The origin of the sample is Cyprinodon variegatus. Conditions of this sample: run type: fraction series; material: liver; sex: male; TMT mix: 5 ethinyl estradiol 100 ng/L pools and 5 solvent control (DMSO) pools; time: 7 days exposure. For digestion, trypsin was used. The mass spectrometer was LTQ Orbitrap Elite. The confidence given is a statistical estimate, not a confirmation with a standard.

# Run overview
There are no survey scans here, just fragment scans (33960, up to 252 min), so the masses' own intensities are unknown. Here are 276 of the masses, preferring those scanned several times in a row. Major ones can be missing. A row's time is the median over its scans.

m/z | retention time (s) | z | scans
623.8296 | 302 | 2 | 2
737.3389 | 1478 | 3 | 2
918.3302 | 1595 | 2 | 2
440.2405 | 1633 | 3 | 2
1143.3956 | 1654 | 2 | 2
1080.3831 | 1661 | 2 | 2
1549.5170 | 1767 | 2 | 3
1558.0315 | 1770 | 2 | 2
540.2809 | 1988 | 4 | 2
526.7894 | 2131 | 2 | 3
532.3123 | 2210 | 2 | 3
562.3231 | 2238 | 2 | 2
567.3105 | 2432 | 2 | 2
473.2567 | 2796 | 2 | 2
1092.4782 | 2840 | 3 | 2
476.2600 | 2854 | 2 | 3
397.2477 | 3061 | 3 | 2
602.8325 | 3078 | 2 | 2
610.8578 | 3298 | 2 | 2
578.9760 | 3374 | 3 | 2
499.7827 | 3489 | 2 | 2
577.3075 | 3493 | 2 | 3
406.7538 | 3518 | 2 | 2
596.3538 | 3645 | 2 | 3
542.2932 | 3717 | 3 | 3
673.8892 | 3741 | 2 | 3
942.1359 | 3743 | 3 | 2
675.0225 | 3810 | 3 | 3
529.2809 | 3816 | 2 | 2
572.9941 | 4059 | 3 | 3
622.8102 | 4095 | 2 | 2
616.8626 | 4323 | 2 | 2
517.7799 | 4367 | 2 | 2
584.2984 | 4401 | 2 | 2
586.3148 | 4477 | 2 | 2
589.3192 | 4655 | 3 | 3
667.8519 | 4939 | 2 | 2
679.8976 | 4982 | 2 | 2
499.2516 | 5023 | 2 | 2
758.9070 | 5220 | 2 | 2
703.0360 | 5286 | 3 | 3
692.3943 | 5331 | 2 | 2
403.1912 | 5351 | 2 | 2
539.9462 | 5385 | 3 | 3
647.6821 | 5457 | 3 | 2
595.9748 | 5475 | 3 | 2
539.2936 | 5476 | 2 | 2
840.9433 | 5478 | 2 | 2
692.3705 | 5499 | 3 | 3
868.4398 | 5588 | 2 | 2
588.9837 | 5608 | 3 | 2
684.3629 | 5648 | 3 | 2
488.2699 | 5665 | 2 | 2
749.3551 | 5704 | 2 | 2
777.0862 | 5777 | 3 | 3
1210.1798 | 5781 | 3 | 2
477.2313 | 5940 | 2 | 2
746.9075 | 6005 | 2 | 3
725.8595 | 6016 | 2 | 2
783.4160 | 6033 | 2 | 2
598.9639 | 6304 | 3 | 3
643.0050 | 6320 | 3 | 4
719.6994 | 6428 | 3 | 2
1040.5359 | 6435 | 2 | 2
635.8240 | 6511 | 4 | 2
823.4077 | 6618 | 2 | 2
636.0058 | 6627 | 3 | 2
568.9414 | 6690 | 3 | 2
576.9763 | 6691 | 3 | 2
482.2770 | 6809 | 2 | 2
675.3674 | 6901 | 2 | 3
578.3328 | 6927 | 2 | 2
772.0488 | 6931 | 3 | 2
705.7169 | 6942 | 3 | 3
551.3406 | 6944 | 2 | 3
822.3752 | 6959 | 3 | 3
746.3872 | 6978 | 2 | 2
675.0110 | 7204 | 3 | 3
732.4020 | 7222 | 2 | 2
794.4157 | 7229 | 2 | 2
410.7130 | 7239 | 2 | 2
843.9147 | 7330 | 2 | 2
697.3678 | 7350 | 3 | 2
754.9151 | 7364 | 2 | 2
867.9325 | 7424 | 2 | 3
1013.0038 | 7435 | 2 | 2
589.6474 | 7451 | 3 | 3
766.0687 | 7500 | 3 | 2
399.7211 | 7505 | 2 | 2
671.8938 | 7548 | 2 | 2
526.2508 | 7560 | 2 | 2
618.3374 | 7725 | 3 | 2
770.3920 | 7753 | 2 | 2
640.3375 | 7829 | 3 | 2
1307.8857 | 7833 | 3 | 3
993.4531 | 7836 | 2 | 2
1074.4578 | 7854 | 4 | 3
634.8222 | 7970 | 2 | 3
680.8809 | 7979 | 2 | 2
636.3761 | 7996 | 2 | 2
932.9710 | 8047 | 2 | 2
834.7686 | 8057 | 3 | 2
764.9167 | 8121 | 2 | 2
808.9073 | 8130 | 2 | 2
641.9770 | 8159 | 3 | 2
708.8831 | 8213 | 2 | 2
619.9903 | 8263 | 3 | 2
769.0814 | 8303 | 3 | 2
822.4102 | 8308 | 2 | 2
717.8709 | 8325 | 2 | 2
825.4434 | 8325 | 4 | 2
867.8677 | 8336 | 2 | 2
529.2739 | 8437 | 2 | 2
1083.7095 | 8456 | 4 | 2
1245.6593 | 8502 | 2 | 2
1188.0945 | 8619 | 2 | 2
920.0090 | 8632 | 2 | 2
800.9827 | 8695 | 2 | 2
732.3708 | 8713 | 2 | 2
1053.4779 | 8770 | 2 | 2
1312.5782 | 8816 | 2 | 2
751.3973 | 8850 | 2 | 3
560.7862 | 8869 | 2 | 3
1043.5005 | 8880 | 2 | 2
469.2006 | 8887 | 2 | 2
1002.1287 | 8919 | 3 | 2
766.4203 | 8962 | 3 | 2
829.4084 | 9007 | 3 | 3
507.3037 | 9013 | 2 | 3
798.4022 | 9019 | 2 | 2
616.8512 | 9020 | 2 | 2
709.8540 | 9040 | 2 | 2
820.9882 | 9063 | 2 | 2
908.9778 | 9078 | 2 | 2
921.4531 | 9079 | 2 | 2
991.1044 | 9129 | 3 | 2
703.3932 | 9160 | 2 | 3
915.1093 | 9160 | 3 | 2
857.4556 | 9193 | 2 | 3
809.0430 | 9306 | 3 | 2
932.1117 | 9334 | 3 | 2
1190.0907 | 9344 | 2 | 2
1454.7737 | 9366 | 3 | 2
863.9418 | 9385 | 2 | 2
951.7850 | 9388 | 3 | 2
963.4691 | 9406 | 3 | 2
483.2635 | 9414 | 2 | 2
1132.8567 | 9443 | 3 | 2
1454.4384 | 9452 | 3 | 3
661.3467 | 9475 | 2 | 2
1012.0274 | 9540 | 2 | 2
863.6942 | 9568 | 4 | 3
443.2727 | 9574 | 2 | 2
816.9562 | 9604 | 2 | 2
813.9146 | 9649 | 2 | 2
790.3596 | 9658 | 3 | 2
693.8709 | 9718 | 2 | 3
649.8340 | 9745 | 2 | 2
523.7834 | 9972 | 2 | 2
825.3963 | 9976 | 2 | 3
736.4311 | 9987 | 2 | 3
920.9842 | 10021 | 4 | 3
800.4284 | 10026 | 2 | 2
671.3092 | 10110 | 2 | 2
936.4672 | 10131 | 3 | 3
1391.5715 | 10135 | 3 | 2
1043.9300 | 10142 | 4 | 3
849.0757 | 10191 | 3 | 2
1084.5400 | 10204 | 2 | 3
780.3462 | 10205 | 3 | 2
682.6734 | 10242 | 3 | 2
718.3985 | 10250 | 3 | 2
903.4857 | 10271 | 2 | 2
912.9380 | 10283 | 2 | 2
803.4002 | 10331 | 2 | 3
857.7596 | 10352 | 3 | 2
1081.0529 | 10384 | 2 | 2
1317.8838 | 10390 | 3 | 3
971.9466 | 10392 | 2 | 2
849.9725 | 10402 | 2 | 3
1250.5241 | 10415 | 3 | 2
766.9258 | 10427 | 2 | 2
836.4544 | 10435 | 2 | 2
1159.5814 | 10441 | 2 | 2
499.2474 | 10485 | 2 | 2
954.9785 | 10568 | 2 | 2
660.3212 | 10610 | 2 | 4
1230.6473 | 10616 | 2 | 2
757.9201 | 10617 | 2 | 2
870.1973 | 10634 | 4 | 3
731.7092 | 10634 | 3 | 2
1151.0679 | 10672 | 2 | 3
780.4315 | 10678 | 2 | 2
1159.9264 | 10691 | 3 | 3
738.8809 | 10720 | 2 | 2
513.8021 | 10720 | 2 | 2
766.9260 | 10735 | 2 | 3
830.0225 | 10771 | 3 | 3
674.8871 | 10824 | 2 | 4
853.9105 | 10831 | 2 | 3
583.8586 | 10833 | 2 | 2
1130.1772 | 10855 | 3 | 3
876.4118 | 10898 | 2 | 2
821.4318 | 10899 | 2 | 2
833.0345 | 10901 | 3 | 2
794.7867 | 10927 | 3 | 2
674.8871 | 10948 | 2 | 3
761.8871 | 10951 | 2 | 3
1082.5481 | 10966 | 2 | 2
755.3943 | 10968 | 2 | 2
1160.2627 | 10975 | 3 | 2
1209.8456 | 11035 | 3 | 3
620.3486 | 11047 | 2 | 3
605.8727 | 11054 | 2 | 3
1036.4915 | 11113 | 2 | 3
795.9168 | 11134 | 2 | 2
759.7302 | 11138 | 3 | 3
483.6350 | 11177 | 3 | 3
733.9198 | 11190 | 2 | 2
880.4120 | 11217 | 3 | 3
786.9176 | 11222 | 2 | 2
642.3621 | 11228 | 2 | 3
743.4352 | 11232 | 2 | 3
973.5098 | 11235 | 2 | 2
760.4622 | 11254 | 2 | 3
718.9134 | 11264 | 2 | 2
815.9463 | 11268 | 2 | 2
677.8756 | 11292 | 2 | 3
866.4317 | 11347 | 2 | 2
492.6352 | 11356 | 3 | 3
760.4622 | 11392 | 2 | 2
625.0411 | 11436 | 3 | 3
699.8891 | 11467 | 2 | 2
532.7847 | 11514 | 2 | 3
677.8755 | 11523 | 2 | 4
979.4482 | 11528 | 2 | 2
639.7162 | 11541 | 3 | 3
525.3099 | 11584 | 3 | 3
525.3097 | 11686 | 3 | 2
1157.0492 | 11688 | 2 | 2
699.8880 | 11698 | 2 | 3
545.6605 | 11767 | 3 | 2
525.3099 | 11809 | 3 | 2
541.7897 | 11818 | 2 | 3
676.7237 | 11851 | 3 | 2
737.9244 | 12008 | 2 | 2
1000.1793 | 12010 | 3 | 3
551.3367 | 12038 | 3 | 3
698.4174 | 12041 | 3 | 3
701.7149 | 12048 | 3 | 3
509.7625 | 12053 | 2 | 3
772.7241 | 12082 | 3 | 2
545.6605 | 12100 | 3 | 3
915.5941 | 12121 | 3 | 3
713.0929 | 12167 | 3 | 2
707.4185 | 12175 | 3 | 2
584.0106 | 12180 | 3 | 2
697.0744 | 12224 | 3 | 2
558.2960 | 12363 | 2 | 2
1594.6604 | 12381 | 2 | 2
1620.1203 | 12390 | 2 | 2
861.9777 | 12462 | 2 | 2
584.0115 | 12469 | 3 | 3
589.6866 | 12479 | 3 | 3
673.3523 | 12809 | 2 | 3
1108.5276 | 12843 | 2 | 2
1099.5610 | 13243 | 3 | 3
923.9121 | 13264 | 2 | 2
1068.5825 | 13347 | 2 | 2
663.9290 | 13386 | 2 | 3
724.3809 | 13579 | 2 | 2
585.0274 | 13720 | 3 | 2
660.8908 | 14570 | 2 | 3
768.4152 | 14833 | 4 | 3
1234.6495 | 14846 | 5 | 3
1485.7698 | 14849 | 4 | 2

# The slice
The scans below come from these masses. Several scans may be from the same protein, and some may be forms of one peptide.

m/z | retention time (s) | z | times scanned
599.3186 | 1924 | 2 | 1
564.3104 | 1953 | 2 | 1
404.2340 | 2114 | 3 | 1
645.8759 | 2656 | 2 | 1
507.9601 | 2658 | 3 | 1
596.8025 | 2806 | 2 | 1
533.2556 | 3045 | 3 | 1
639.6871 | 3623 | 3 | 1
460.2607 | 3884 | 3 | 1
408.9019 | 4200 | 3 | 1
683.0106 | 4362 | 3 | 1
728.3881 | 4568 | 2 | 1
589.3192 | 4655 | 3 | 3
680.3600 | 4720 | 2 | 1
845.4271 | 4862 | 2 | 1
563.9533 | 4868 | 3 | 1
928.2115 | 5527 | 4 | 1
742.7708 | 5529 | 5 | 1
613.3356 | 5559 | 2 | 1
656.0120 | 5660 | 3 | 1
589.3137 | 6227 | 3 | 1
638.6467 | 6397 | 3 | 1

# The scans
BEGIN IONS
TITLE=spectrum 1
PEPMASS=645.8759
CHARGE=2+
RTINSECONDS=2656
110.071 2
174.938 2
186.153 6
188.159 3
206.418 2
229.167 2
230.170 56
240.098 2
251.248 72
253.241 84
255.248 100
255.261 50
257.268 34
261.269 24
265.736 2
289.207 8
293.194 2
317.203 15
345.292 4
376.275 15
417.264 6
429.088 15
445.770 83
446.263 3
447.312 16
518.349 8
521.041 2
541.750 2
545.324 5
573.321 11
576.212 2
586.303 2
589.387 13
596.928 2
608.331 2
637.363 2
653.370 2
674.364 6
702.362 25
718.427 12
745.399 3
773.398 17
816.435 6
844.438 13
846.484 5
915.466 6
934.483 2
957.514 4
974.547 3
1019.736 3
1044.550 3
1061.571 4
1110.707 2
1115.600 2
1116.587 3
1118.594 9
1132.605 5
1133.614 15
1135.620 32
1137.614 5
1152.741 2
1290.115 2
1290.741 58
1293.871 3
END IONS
Interpreted peaks:
230.170  tag ion
289.207  a1
317.203  b1
376.275  y1
417.264  a2
447.312  y2
518.349  y3
545.324  a3
573.321  b3
589.387  y4
637.363  prec-NH3++
674.364  a4
702.362  b4
718.427  y5
745.399  a5
773.398  b5
816.435  a6
844.438  b6
846.484  y6
915.466  b7
957.514  y7-NH3
974.547  y7
1290.741  prec
Rank 1: [TMT6plex]-SQQEAAAK[TMT6plex]
ID confidence: very strong, 99%
From: Lectin, mannose-binding, 1 (A0A3Q2E995)

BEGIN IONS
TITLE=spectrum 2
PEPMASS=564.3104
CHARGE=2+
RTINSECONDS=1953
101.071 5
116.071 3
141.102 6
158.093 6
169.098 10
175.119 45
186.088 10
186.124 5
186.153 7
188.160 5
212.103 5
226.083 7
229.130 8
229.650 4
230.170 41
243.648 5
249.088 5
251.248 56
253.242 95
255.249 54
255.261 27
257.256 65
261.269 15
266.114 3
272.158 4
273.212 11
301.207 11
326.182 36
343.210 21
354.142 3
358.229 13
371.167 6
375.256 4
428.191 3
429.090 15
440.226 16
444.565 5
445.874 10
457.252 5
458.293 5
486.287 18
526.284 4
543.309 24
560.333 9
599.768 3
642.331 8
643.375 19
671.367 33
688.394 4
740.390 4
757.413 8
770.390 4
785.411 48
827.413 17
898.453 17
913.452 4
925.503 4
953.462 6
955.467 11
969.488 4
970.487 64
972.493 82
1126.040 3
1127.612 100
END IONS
Interpreted peaks:
101.071  immonium Q
158.093  y1-NH3
175.119  y1
229.130  y4++
230.170  tag ion
273.212  a1
301.207  b1
326.182  y3-NH3
343.210  y3
358.229  b2
371.167  internal-GQGQ
428.191  internal-QGQN
440.226  y4-NH3
457.252  y4
458.293  a3
486.287  b3
526.284  b4-NH3
543.309  b4
642.331  y6
643.375  a5
671.367  b5
757.413  a6
770.390  y7
785.411  b6
827.413  y8
1127.612  prec
Rank 1: [TMT6plex]-AGQGQNPAR
ID confidence: very strong, 99%
From: Acetyl-CoA acetyltransferase 2 (A0A3Q2DLV3)

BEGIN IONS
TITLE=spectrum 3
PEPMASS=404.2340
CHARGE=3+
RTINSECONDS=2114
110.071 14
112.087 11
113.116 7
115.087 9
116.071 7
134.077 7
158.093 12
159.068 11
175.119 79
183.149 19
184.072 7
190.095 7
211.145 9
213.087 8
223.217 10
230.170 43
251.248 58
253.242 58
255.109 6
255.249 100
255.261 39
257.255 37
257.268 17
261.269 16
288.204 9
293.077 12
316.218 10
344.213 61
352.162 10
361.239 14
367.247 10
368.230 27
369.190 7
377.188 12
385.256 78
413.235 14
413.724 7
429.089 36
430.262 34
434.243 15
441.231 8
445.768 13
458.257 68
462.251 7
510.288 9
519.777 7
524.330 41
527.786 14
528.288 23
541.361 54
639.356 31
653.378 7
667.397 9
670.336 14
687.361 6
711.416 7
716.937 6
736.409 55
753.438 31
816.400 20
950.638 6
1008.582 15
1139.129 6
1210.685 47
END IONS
Interpreted peaks:
112.087  immonium R-NH3
158.093  y1-NH3
175.119  y1
183.149  internal-PI-CO
211.145  internal-PI
213.087  internal-PD
230.170  tag ion
288.204  y2
316.218  a1
344.213  b1
367.247  y3-H2O
368.230  y3-NH3
369.190  internal-PDR
385.256  y3
413.724  b5++
430.262  a2
434.243  y7++
441.231  b2-NH3
458.257  b2
462.251  b6++
524.330  y4-NH3
541.361  y4
639.356  y5-NH3
670.336  b4
736.409  y6-NH3
753.438  y6
1210.685  prec
Rank 1: [TMT6plex]-NNPDRPIR
ID confidence: very strong, 99%
From: WD repeat domain 1 (A0A3Q2DVI0)

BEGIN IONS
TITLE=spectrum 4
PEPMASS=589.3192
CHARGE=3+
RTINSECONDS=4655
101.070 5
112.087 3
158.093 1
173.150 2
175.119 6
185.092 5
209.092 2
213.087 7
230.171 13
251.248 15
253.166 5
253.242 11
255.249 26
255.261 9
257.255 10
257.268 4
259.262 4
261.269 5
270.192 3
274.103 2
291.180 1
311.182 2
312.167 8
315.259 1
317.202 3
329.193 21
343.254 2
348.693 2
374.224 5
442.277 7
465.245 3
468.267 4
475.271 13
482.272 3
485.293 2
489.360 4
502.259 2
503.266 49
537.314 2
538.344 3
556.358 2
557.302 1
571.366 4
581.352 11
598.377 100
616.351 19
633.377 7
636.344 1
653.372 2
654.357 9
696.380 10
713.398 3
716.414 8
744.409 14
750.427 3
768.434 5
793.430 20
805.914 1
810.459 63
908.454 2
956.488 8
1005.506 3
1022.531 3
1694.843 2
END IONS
Interpreted peaks:
101.070  immonium Q
112.087  immonium R-NH3
158.093  y1-NH3
175.119  y1
185.092  internal-PD-CO
213.087  internal-PD
230.171  tag ion
270.192  internal-LR
291.180  y5-NH3++
311.182  y3-H2O
312.167  y3-NH3
317.202  b1
329.193  y3
348.693  y6-NH3++
374.224  b2
468.267  y4-NH3
475.271  a3
482.272  internal-PDLR
485.293  y4
503.266  b3
581.352  y5-NH3
598.377  y5
616.351  b4
636.344  internal-PDLRPG
696.380  y6-NH3
713.398  y6
716.414  a5
744.409  b5
793.430  y7-NH3
810.459  y7
908.454  y8-NH3
956.488  b7
1005.506  y9-NH3
1022.531  y9
Rank 1: [TMT6plex]-SGELQPDPDLRPGR
ID confidence: very strong, 99%
From: D-amino-acid oxidase (A0A3Q2DJQ6)

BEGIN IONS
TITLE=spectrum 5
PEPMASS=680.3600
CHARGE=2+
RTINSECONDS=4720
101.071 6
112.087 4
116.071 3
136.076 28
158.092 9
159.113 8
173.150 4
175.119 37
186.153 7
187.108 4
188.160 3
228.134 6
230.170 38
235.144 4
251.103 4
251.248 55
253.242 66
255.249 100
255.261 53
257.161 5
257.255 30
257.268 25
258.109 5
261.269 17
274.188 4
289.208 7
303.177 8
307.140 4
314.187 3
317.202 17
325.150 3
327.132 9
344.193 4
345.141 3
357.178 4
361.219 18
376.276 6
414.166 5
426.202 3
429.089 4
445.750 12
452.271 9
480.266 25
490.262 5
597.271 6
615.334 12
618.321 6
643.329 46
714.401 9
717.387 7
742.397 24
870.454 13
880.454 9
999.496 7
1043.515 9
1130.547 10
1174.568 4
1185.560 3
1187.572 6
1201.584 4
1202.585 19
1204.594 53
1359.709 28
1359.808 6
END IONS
Interpreted peaks:
101.071  immonium Q
112.087  immonium R-NH3
136.076  immonium Y
158.092  y1-NH3
175.119  y1
230.170  tag ion
257.161  y2-NH3
274.188  y2
289.208  a1
317.202  b1
327.132  internal-QES-H2O
344.193  y3-NH3
345.141  internal-QES
357.178  internal-VQE
361.219  y3
426.202  internal-YYV
452.271  a2
480.266  b2
490.262  y4
615.334  a3
618.321  y5
643.329  b3
714.401  a4
717.387  y6
742.397  b4
870.454  b5
880.454  y7
999.496  b6
1043.515  y8
1359.709  prec
Rank 1: [TMT6plex]-SYYVQESVR
ID confidence: very strong, 99%
From: SEC14-like lipid binding 7 (A0A3Q2DXC8)

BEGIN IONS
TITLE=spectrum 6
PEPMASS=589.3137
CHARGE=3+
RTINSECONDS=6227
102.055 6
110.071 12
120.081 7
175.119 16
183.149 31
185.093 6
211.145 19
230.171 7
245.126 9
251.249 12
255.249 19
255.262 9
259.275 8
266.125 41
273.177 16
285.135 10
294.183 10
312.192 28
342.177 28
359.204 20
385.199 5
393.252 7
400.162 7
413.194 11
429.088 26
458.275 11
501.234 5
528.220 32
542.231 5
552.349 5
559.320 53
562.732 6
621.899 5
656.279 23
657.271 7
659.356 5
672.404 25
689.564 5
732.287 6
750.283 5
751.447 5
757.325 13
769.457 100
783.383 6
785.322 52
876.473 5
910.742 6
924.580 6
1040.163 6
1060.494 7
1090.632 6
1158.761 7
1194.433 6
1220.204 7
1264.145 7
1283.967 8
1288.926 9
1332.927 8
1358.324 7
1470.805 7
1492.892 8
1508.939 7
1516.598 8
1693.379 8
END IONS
Interpreted peaks:
102.055  immonium E
110.071  immonium H
120.081  immonium F
175.119  y1
183.149  internal-PI-CO
185.093  internal-PS
211.145  internal-PI
245.126  y2-NH3
266.125  b3
285.135  internal-HF
294.183  internal-PIT-H2O
312.192  internal-PIT
342.177  y3-NH3
359.204  y3
385.199  a4
400.162  internal-HFD
413.194  b4
458.275  y4
528.220  b5
559.320  y5
656.279  b6
672.404  y6
751.447  y7-H2O
757.325  a7
769.457  y7
785.322  b7
Rank 1: AGHFDQEIVPITVPSR
ID confidence: very strong, 99%
From: Acetyl-CoA acetyltransferase 2 (A0A3Q2DLV3)

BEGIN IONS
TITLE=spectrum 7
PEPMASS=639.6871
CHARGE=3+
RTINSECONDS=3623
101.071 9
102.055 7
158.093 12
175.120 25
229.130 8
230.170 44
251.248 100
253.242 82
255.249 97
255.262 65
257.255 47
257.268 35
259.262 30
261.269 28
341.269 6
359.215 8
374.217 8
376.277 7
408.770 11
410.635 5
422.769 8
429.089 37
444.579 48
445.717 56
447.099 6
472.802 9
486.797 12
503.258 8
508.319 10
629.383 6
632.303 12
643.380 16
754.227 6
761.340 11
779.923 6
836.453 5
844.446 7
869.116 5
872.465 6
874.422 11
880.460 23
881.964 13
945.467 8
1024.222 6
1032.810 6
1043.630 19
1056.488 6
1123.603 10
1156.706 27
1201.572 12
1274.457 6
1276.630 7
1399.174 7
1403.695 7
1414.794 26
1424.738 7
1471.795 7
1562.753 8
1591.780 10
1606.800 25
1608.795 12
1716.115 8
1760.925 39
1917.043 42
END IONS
Interpreted peaks:
101.071  immonium Q
102.055  immonium E
158.093  y1-NH3
175.120  y1
229.130  y2-NH3
230.170  tag ion
359.215  b1
374.217  y3
422.769  b3++
486.797  b4++
503.258  y4
632.303  y5
643.380  b7++
761.340  y6
779.923  y11++
836.453  b10++
874.422  y7
945.467  y8
1043.630  b5
1056.488  y9-NH3
1156.706  b6
1201.572  y10
1414.794  b8
1917.043  prec
Rank 1: [TMT6plex]-EK[TMT6plex]QQALEEEQAR
ID confidence: very strong, 99%
From: Si:ch211-200p22.4 (A0A3Q2CSR4)

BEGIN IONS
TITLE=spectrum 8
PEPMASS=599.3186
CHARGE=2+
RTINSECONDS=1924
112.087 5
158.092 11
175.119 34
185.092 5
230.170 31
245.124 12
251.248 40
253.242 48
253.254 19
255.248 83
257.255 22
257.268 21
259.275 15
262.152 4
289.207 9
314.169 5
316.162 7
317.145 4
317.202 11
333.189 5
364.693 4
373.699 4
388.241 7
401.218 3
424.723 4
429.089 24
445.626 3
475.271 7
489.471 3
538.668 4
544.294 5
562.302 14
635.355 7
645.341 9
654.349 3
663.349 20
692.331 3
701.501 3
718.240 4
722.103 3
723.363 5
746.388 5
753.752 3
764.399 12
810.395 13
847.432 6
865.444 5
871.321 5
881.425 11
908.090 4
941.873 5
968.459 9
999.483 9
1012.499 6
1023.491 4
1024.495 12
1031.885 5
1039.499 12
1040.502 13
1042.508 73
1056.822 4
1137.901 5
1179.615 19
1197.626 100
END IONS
Interpreted peaks:
112.087  immonium R-NH3
158.092  y1-NH3
175.119  y1
230.170  tag ion
245.124  y2-NH3
262.152  y2
289.207  a1
316.162  y3-NH3
317.202  b1
333.189  y3
388.241  b2
475.271  b3
544.294  b4-H2O
562.302  b4
635.355  a5
645.341  b5-H2O
663.349  b5
723.363  y7
746.388  b6-H2O
764.399  b6
810.395  y8
847.432  b7-H2O
865.444  b7
881.425  y9
1197.626  prec
Rank 1: [TMT6plex]-SASSTTTASR
ID confidence: very strong, 99%
From: Microtubule-associated protein (A0A3Q2FJ64)

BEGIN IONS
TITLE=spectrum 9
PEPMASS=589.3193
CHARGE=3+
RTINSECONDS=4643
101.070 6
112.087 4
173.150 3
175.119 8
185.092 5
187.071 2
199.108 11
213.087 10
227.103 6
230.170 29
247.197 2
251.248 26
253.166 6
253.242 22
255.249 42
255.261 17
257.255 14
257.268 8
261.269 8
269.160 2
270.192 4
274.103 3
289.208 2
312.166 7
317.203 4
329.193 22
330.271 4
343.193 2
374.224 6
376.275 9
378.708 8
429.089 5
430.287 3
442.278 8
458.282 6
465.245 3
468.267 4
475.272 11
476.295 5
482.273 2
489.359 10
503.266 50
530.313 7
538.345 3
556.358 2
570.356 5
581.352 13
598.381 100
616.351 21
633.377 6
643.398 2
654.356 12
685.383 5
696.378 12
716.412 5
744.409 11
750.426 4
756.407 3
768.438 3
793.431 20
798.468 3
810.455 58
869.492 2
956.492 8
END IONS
The same precursor as scan 4 and at about the same time. The peaks in common include that scan's b3, b4, b5, b7, y1, y3, y5 and y7.
Interpreted peaks:
101.070  immonium Q
112.087  immonium R-NH3
175.119  y1
185.092  internal-PD-CO
187.071  internal-GE
213.087  internal-PD
230.170  tag ion
270.192  internal-LR
289.208  a1
312.166  y3-NH3
317.203  b1
329.193  y3
374.224  b2
468.267  y4-NH3
475.272  a3
482.273  internal-PDLR
503.266  b3
581.352  y5-NH3
598.381  y5
616.351  b4
696.378  y6-NH3
716.412  a5
744.409  b5
793.431  y7-NH3
810.455  y7
956.492  b7
Rank 1: [TMT6plex]-SGELQPDPDLRPGR
ID confidence: very strong, 99%
From: D-amino-acid oxidase (A0A3Q2DJQ6)

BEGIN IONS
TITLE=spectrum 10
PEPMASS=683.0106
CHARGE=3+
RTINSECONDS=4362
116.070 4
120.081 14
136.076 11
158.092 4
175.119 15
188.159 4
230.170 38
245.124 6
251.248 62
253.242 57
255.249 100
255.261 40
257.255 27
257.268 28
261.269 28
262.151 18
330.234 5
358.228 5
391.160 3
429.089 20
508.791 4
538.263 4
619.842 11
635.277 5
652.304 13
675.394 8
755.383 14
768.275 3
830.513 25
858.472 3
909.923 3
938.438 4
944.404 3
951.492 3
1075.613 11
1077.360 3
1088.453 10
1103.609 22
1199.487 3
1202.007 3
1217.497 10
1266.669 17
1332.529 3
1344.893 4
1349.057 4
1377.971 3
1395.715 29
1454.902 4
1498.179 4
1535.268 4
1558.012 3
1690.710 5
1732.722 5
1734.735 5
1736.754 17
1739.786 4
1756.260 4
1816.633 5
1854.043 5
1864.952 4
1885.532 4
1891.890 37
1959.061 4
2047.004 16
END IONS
Interpreted peaks:
120.081  immonium F
136.076  immonium Y
158.092  y1-NH3
175.119  y1
230.170  tag ion
245.124  y2-NH3
262.151  y2
330.234  a1
358.228  b1
391.160  internal-ENF
508.791  b5++
538.263  y4
635.277  y5-NH3
652.304  y5
755.383  b9++
830.513  b3
944.404  y7
1075.613  a6
1088.453  y9
1103.609  b6
1199.487  y10-H2O
1217.497  y10
1266.669  b7
1332.529  y11
1395.715  b8
2047.004  prec
Rank 1: [TMT6plex]-QK[TMT6plex]DEGSYENFESR
ID confidence: very strong, 99%
From: Microtubule-associated protein (A0A3Q2FJ64)

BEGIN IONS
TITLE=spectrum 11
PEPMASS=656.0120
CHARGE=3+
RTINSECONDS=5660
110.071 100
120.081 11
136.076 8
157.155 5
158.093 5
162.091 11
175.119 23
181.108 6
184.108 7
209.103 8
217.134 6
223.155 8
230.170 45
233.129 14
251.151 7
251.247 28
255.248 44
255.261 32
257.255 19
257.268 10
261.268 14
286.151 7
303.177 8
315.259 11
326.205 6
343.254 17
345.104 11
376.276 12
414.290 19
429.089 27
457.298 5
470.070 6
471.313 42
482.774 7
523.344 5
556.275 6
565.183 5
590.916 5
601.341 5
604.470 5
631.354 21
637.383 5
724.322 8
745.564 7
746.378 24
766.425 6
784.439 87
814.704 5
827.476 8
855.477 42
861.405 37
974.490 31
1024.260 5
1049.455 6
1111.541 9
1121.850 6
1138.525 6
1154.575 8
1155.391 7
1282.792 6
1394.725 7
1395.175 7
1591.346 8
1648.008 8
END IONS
Interpreted peaks:
110.071  immonium H
158.093  y1-NH3
175.119  y1
181.108  internal-AH-CO
209.103  internal-AH
223.155  internal-HL-CO
230.170  tag ion
251.151  internal-HL
286.151  y2-NH3
303.177  y2
315.259  a1
343.254  b1
345.104  internal-DDN
414.290  b2
471.313  b3
556.275  y9++
631.354  y5
746.378  y6
766.425  b6-H2O
784.439  b6
827.476  a7
855.477  b7
861.405  y7
974.490  y8
1111.541  y9
Rank 1: [TMT6plex]-LAGPTDAHLDDNLTQR
ID confidence: very strong, 99%
From: EPS8 signaling adaptor L2 (EPS8L2, A0A3Q2DR17)

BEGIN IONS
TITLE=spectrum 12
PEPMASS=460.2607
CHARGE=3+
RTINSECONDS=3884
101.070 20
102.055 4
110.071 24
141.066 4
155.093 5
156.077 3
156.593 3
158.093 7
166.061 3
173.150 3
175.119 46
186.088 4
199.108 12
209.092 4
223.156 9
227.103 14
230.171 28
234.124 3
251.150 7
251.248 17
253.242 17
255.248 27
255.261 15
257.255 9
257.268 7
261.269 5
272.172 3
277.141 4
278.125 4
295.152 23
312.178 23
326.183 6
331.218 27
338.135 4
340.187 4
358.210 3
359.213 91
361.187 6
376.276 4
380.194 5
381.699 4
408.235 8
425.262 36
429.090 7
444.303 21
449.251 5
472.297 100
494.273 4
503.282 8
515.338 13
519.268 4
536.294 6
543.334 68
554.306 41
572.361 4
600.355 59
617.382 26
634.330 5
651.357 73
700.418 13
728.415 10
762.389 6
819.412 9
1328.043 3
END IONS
Interpreted peaks:
101.070  immonium Q
102.055  immonium E
110.071  immonium H
156.593  y2++
158.093  y1-NH3
175.119  y1
186.088  internal-GQ
199.108  internal-PE-CO
209.092  internal-PE-H2O
223.156  internal-LH-CO
227.103  internal-PE
230.171  tag ion
251.150  internal-LH
295.152  y2-NH3
312.178  y2
326.183  y5++
331.218  a1
340.187  internal-PEL
359.213  b1
380.194  internal-ELH
381.699  y6-NH3++
408.235  y3-NH3
425.262  y3
444.303  a2
472.297  b2
515.338  a3
536.294  y4-H2O
543.334  b3
554.306  y4
572.361  a4
600.355  b4
634.330  y5-NH3
651.357  y5
700.418  a5
728.415  b5
762.389  y6-NH3
819.412  y7-NH3
Rank 1: [TMT6plex]-ELAGQPELHR
ID confidence: very strong, 99%
From: SAC1 like phosphatidylinositide phosphatase a (A0A3Q2D9R6)

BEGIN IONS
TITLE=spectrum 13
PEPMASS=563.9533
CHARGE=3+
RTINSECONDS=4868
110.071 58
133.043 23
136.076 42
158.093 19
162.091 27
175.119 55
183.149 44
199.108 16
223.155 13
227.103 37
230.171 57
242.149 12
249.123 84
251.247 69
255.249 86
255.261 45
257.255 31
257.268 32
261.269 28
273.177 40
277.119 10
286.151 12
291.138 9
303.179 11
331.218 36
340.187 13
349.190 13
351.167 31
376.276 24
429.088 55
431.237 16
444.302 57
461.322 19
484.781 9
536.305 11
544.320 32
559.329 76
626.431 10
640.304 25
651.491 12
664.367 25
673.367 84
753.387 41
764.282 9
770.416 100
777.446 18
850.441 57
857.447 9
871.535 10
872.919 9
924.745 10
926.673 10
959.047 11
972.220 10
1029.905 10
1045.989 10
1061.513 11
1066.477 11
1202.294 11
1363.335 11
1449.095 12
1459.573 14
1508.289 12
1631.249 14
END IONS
Interpreted peaks:
133.043  immonium C(cam)
158.093  y1-NH3
175.119  y1
230.171  tag ion
286.151  y2-NH3
303.179  y2
331.218  b1
340.187  internal-PEL
431.237  y3
444.302  b2
544.320  y4
559.329  b3
673.367  b4
753.387  y6-NH3
770.416  y6
857.447  y7
Rank 1: [TMT6plex]-TLN[Deamidated]NC[Carbamidomethyl]SPELQQR
ID confidence: strong, 90%
From: Carbonyl reductase [NADPH] 1-like (A0A3Q2D9J1)

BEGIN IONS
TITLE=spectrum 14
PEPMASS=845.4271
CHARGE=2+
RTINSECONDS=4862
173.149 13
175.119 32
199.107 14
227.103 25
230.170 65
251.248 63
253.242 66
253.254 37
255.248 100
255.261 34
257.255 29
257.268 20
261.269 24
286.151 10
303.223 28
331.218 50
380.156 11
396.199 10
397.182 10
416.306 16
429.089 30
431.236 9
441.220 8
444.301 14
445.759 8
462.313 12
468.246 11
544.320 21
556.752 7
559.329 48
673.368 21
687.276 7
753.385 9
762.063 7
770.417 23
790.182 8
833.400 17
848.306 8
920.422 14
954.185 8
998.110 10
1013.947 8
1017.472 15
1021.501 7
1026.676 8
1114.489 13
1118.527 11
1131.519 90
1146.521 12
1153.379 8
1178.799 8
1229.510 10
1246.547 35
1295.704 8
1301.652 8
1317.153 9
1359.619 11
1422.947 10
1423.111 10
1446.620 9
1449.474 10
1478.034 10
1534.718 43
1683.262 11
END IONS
The same neutral mass as scan 13, at another charge and at about the same time. Recurring here: scan 13's b1, b2, b3, b4, y1, y3, y4 and y6.
Interpreted peaks:
175.119  y1
230.170  tag ion
286.151  y2-NH3
303.223  a1
331.218  b1
416.306  a2
431.236  y3
444.301  b2
468.246  internal-PELQ
544.320  y4
559.329  b3
673.368  b4
753.385  y6-NH3
770.417  y6
833.400  b5
920.422  b6
1114.489  y9-NH3
1118.527  a8
1131.519  y9
1146.521  b8
1229.510  y10-NH3
1246.547  y10
1359.619  y11
Rank 1: [TMT6plex]-TLN[Deamidated]NC[Carbamidomethyl]SPELQQR
ID confidence: very strong, 99%
From: Carbonyl reductase [NADPH] 1-like (A0A3Q2D9J1)

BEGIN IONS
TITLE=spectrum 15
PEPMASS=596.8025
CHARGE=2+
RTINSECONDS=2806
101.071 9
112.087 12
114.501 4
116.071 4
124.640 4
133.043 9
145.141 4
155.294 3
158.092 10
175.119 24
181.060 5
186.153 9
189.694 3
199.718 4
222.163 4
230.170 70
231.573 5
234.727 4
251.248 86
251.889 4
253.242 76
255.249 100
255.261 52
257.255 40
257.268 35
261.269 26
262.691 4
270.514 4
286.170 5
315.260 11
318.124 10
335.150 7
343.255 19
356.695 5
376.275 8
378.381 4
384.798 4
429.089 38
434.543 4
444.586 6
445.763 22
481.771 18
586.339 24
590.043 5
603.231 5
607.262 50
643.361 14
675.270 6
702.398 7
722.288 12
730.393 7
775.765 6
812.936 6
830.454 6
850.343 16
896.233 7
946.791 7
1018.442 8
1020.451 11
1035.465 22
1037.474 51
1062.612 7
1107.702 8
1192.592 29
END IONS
Interpreted peaks:
101.071  immonium Q
112.087  immonium R-NH3
133.043  immonium C(cam)
158.092  y1-NH3
175.119  y1
230.170  tag ion
315.260  a1
318.124  y2-NH3
335.150  y2
343.255  b1
586.339  b3
607.262  y5
643.361  b4
702.398  a5
722.288  y6
730.393  b5
850.343  y7
1192.592  prec
Rank 1: [TMT6plex]-LQDGSQC[Carbamidomethyl]R
ID confidence: very strong, 98%
From: Flavin-containing monooxygenase (A0A3Q2E0R3)

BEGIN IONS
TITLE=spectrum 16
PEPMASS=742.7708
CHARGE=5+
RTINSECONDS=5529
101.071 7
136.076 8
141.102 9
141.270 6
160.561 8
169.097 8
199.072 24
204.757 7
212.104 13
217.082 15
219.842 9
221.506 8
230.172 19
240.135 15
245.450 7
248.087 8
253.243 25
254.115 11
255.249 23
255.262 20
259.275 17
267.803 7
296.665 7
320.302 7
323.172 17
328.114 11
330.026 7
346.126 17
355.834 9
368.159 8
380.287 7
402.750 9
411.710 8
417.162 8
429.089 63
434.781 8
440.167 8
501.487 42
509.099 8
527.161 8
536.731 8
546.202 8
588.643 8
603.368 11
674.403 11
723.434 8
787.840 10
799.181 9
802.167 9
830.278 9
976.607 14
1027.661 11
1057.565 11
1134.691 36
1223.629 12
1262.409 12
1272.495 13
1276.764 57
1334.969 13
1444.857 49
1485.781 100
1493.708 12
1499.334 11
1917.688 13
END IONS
Interpreted peaks:
101.071  immonium Q
199.072  b2-H2O
217.082  b2
230.172  tag ion
240.135  internal-PAA
323.172  internal-QPP
328.114  b3-H2O
346.126  b3
417.162  b4
546.202  b5
603.368  y8++
674.403  y10++
1134.691  y7
1276.764  y9
1444.857  y11
Rank 1: [Acetyl]-SSEAETQQQPPQPAADAESPSSPAAAASAGDK[TMT6plex]K[TMT6plex]
ID confidence: strong, 90%
From: Y box binding protein 1 (A0A3Q2DM49)

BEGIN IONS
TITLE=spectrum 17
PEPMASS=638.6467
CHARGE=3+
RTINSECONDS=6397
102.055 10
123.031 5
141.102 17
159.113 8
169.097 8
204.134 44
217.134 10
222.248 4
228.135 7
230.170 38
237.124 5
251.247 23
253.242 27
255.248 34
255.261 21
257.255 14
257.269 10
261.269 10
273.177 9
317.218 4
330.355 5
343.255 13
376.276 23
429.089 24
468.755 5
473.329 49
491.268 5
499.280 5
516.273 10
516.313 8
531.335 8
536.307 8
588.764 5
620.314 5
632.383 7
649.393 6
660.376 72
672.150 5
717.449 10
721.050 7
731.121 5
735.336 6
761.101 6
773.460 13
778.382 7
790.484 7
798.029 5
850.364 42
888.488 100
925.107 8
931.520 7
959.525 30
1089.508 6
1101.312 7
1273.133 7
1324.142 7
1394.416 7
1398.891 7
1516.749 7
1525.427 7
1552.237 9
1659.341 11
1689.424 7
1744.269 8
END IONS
Interpreted peaks:
102.055  immonium E
230.170  tag ion
376.276  y1
473.329  y2
491.268  b3
620.314  b4
717.449  y4
735.336  b5
850.364  b6
Rank 1: [TMT6plex]-SSSEDDMESPFPK[TMT6plex]
ID confidence: strong, 95%
From: Protein phosphatase 6, regulatory subunit 2b (A0A3Q2CE12)

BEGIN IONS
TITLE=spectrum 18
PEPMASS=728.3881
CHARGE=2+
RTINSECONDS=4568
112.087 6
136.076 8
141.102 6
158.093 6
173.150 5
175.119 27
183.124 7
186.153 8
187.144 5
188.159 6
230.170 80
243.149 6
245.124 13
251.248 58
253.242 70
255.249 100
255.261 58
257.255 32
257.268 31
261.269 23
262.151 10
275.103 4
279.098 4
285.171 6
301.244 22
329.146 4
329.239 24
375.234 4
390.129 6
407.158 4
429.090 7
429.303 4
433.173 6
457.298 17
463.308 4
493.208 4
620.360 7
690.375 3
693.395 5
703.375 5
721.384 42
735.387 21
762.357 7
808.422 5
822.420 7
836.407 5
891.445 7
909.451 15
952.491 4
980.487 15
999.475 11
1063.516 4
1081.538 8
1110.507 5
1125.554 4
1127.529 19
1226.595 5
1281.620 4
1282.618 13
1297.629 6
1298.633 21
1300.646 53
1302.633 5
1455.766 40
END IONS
Interpreted peaks:
112.087  immonium R-NH3
136.076  immonium Y
158.093  y1-NH3
175.119  y1
230.170  tag ion
245.124  y2-NH3
262.151  y2
301.244  a1
329.239  b1
375.234  y3
407.158  internal-QYD
429.303  a2
457.298  b2
620.360  b3
703.375  y7-H2O
721.384  y7
735.387  b4
822.420  b5
836.407  y8
891.445  b6-H2O
909.451  b6
952.491  a7
980.487  b7
999.475  y9
1081.538  b8
1110.507  y10-NH3
1127.529  y10
1455.766  prec
Rank 1: [TMT6plex]-VQYDSSATISR
ID confidence: very strong, 99%
From: SEC14-like lipid binding 7 (A0A3Q2DXC8)

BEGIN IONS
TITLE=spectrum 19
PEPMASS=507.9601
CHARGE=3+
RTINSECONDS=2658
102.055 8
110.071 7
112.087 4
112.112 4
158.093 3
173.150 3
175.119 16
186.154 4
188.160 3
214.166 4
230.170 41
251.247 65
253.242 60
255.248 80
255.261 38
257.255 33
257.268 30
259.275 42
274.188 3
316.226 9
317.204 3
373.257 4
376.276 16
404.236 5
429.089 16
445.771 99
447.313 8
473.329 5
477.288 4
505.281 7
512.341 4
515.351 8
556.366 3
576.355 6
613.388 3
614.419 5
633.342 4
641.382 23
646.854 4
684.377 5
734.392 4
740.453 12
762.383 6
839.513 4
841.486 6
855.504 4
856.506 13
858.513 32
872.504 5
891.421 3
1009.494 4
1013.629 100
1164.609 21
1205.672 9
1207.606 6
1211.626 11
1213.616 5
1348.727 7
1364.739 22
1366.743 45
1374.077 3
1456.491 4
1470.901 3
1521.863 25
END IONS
Interpreted peaks:
102.055  immonium E
112.087  immonium R-NH3
230.170  tag ion
316.226  y3++
317.204  b1
376.276  y1
404.236  b2
477.288  a3
505.281  b3
515.351  y2-NH3
614.419  y3-NH3
633.342  b4
734.392  a5
762.383  b5
872.504  y5-NH3
891.421  b6
1205.672  y8
1521.863  prec
Rank 1: [TMT6plex]-SSTQEEVRK[TMT6plex]
ID confidence: strong, 90%
From: Cofilin 2 (muscle) (A0A3Q2CLJ7)

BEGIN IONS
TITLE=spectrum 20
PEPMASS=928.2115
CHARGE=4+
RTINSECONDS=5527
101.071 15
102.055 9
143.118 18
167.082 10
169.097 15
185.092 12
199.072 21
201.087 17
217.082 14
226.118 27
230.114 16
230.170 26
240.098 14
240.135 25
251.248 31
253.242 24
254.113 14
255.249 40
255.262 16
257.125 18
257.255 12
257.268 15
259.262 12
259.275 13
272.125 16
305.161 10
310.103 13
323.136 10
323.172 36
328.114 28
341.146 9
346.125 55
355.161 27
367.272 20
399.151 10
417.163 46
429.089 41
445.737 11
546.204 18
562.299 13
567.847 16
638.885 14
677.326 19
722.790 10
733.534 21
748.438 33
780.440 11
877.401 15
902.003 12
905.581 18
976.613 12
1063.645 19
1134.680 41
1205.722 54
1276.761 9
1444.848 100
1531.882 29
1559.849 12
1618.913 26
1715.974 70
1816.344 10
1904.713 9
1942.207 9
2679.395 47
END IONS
Same neutral mass as scan 16, at another charge and at about the same time. The peaks in common include that scan's b2, b3, b4, b5, y7, y9 and y11.
Interpreted peaks:
101.071  immonium Q
102.055  a1
167.082  internal-SP-H2O
169.097  internal-PA
185.092  internal-SP
199.072  b2-H2O
201.087  internal-EA
217.082  b2
226.118  internal-QP
230.114  internal-TQ
230.170  tag ion
240.135  internal-PAA
254.113  internal-SPS-H2O
257.125  internal-QQ
272.125  internal-SPS
323.172  internal-QPP
328.114  b3-H2O
346.125  b3
355.161  internal-PAAD
367.272  y2++
399.151  b4-H2O
417.163  b4
546.204  b5
562.299  internal-PPQPAA
567.847  y7++
638.885  y9++
733.534  y2
902.003  y15++
905.581  y4
976.613  y5
1063.645  y6
1134.680  y7
1205.722  y8
1276.761  y9
1444.848  y11
1531.882  y12
1618.913  y13
1715.974  y14
2679.395  y24
Rank 1: [Acetyl]-SSEAETQQQPPQPAADAESPSSPAAAASAGDK[TMT6plex]K[TMT6plex]
ID confidence: very strong, 99%
From: Y box binding protein 1 (A0A3Q2DM49)

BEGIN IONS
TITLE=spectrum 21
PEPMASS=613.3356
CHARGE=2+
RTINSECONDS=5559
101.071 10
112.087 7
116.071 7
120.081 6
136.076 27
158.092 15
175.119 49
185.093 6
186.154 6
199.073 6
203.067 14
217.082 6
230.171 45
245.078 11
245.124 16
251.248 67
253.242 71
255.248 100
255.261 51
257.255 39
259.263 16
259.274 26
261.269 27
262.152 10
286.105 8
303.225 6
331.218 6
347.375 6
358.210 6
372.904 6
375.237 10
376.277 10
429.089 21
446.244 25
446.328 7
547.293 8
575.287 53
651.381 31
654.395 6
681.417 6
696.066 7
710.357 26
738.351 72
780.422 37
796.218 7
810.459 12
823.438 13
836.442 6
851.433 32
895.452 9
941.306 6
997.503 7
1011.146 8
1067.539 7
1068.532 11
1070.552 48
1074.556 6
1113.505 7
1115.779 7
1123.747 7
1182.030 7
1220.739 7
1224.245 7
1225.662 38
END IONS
Interpreted peaks:
112.087  immonium R-NH3
136.076  immonium Y
158.092  y1-NH3
175.119  y1
230.171  tag ion
245.124  y2-NH3
262.152  y2
303.225  a1
331.218  b1
358.210  y3-NH3
375.237  y3
446.244  b2
547.293  a3
575.287  b3
651.381  y5
710.357  a4
738.351  b4
780.422  y6
823.438  a5
851.433  b5
895.452  y7
1225.662  prec
Rank 1: [TMT6plex]-TDEYLLSR
ID confidence: very strong, 99%
From: DAB adaptor protein 2 (A0A3Q2FBV8)

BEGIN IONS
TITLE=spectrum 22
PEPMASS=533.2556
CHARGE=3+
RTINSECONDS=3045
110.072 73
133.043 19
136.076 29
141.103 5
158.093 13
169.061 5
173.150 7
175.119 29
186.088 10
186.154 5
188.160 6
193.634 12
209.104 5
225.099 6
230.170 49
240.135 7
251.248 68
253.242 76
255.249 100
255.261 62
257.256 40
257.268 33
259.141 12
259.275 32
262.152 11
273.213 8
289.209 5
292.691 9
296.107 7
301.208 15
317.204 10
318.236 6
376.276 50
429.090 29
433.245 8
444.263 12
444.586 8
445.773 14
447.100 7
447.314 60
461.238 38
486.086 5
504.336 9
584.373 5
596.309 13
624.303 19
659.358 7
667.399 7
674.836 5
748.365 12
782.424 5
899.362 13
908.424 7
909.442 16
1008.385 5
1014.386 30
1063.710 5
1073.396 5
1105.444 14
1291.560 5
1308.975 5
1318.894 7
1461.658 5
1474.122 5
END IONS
Interpreted peaks:
110.072  immonium H
133.043  immonium C(cam)
136.076  immonium Y
230.170  tag ion
273.213  a1
292.691  y3++
301.208  b1
376.276  y1
433.245  a2
447.314  y2
461.238  b2
584.373  y3
596.309  a3
624.303  b3
899.362  b5
1014.386  b6
Rank 1: [TMT6plex]-AC[Carbamidomethyl]YC[Carbamidomethyl]DDHAK[TMT6plex]
ID confidence: very strong, 99%
From: Zinc finger protein 330 (A0A3Q2GAB5)

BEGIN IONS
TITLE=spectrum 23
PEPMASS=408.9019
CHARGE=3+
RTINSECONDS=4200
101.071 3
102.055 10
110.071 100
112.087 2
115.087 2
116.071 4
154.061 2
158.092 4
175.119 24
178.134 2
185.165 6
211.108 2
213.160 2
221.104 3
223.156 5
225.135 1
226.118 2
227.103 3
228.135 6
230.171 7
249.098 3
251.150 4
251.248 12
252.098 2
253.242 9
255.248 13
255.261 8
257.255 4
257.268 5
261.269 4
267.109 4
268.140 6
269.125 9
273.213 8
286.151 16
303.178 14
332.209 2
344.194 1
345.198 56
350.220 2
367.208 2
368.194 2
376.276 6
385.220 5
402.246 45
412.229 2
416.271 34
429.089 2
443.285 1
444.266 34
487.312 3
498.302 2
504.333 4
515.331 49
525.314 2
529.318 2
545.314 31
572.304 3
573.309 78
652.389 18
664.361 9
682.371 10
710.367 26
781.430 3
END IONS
Interpreted peaks:
101.071  immonium Q
102.055  immonium E
110.071  immonium H
112.087  immonium R-NH3
158.092  y1-NH3
175.119  y1
185.165  internal-LV-CO
213.160  internal-LV
223.156  internal-HL-CO
228.135  internal-VQ
230.171  tag ion
249.098  internal-EH-H2O
251.150  internal-HL
267.109  internal-EH
286.151  y2-NH3
303.178  y2
345.198  b1
350.220  internal-HLV
385.220  y3-NH3
402.246  y3
412.229  b5++
416.271  a2
444.266  b2
498.302  y4-NH3
515.331  y4
545.314  a3
573.309  b3
652.389  y5
682.371  a4
710.367  b4
781.430  y6
Rank 1: [TMT6plex]-DVEHLVQR
ID confidence: very strong, 99%
From: Lectin, mannose-binding, 1 (A0A3Q2E995)

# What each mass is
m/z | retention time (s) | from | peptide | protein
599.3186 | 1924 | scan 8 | [TMT6plex]-SASSTTTASR | Microtubule-associated protein (A0A3Q2FJ64)
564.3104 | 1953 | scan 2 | [TMT6plex]-AGQGQNPAR | Acetyl-CoA acetyltransferase 2 (A0A3Q2DLV3)
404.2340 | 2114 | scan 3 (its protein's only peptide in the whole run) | [TMT6plex]-NNPDRPIR | WD repeat domain 1 (A0A3Q2DVI0) (rests on one peptide)
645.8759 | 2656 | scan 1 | [TMT6plex]-SQQEAAAK[TMT6plex] | Lectin, mannose-binding, 1 (A0A3Q2E995)
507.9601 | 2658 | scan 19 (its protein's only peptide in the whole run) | [TMT6plex]-SSTQEEVRK[TMT6plex] | Cofilin 2 (muscle) (A0A3Q2CLJ7) (rests on one peptide)
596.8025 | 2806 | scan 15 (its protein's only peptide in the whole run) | [TMT6plex]-LQDGSQC[Carbamidomethyl]R | Flavin-containing monooxygenase (A0A3Q2E0R3) (rests on one peptide)
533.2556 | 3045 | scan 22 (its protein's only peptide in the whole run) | [TMT6plex]-AC[Carbamidomethyl]YC[Carbamidomethyl]DDHAK[TMT6plex] | Zinc finger protein 330 (A0A3Q2GAB5) (rests on one peptide)
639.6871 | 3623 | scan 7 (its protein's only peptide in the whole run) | [TMT6plex]-EK[TMT6plex]QQALEEEQAR | Si:ch211-200p22.4 (A0A3Q2CSR4) (rests on one peptide)
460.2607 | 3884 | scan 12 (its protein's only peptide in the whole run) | [TMT6plex]-ELAGQPELHR | SAC1 like phosphatidylinositide phosphatase a (A0A3Q2D9R6) (rests on one peptide)
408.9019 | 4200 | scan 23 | [TMT6plex]-DVEHLVQR | Lectin, mannose-binding, 1 (A0A3Q2E995)
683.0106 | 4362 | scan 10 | [TMT6plex]-QK[TMT6plex]DEGSYENFESR | Microtubule-associated protein (A0A3Q2FJ64)
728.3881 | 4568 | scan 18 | [TMT6plex]-VQYDSSATISR | SEC14-like lipid binding 7 (A0A3Q2DXC8)
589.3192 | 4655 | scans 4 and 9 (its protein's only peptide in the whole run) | [TMT6plex]-SGELQPDPDLRPGR | D-amino-acid oxidase (A0A3Q2DJQ6) (rests on one peptide)
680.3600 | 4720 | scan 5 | [TMT6plex]-SYYVQESVR | SEC14-like lipid binding 7 (A0A3Q2DXC8)
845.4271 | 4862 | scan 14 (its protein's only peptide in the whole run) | [TMT6plex]-TLN[Deamidated]NC[Carbamidomethyl]SPELQQR | Carbonyl reductase [NADPH] 1-like (A0A3Q2D9J1) (rests on one peptide)
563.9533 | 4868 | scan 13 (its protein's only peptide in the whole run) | [TMT6plex]-TLN[Deamidated]NC[Carbamidomethyl]SPELQQR | Carbonyl reductase [NADPH] 1-like (A0A3Q2D9J1) (rests on one peptide)
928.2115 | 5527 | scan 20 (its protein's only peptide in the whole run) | [Acetyl]-SSEAETQQQPPQPAADAESPSSPAAAASAGDK[TMT6plex]K[TMT6plex] | Y box binding protein 1 (A0A3Q2DM49) (rests on one peptide)
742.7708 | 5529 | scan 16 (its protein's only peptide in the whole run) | [Acetyl]-SSEAETQQQPPQPAADAESPSSPAAAASAGDK[TMT6plex]K[TMT6plex] | Y box binding protein 1 (A0A3Q2DM49) (rests on one peptide)
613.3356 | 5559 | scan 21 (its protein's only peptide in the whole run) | [TMT6plex]-TDEYLLSR | DAB adaptor protein 2 (A0A3Q2FBV8) (rests on one peptide)
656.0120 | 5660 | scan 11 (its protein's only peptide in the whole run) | [TMT6plex]-LAGPTDAHLDDNLTQR | EPS8L2 (rests on one peptide)
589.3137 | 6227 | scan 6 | AGHFDQEIVPITVPSR | Acetyl-CoA acetyltransferase 2 (A0A3Q2DLV3)
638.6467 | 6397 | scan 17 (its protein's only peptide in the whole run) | [TMT6plex]-SSSEDDMESPFPK[TMT6plex] | Protein phosphatase 6, regulatory subunit 2b (A0A3Q2CE12) (rests on one peptide)

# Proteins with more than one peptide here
- Scans 1 and 23: 2 peptides of Lectin, mannose-binding, 1 (A0A3Q2E995). These scans cover residues 446-453 and 499-506 of its 509 residues.
- Scans 2 and 6: 2 peptides of Acetyl-CoA acetyltransferase 2 (A0A3Q2DLV3). These scans cover residues 61-69 and 193-208 of its 438 residues.
- Scans 5 and 18: 2 peptides of SEC14-like lipid binding 7 (A0A3Q2DXC8). These scans cover residues 194-213 of its 293 residues.
- Scans 8 and 10: 2 peptides of Microtubule-associated protein (A0A3Q2FJ64). These scans cover residues 250-262 and 1281-1290 of its 1545 residues.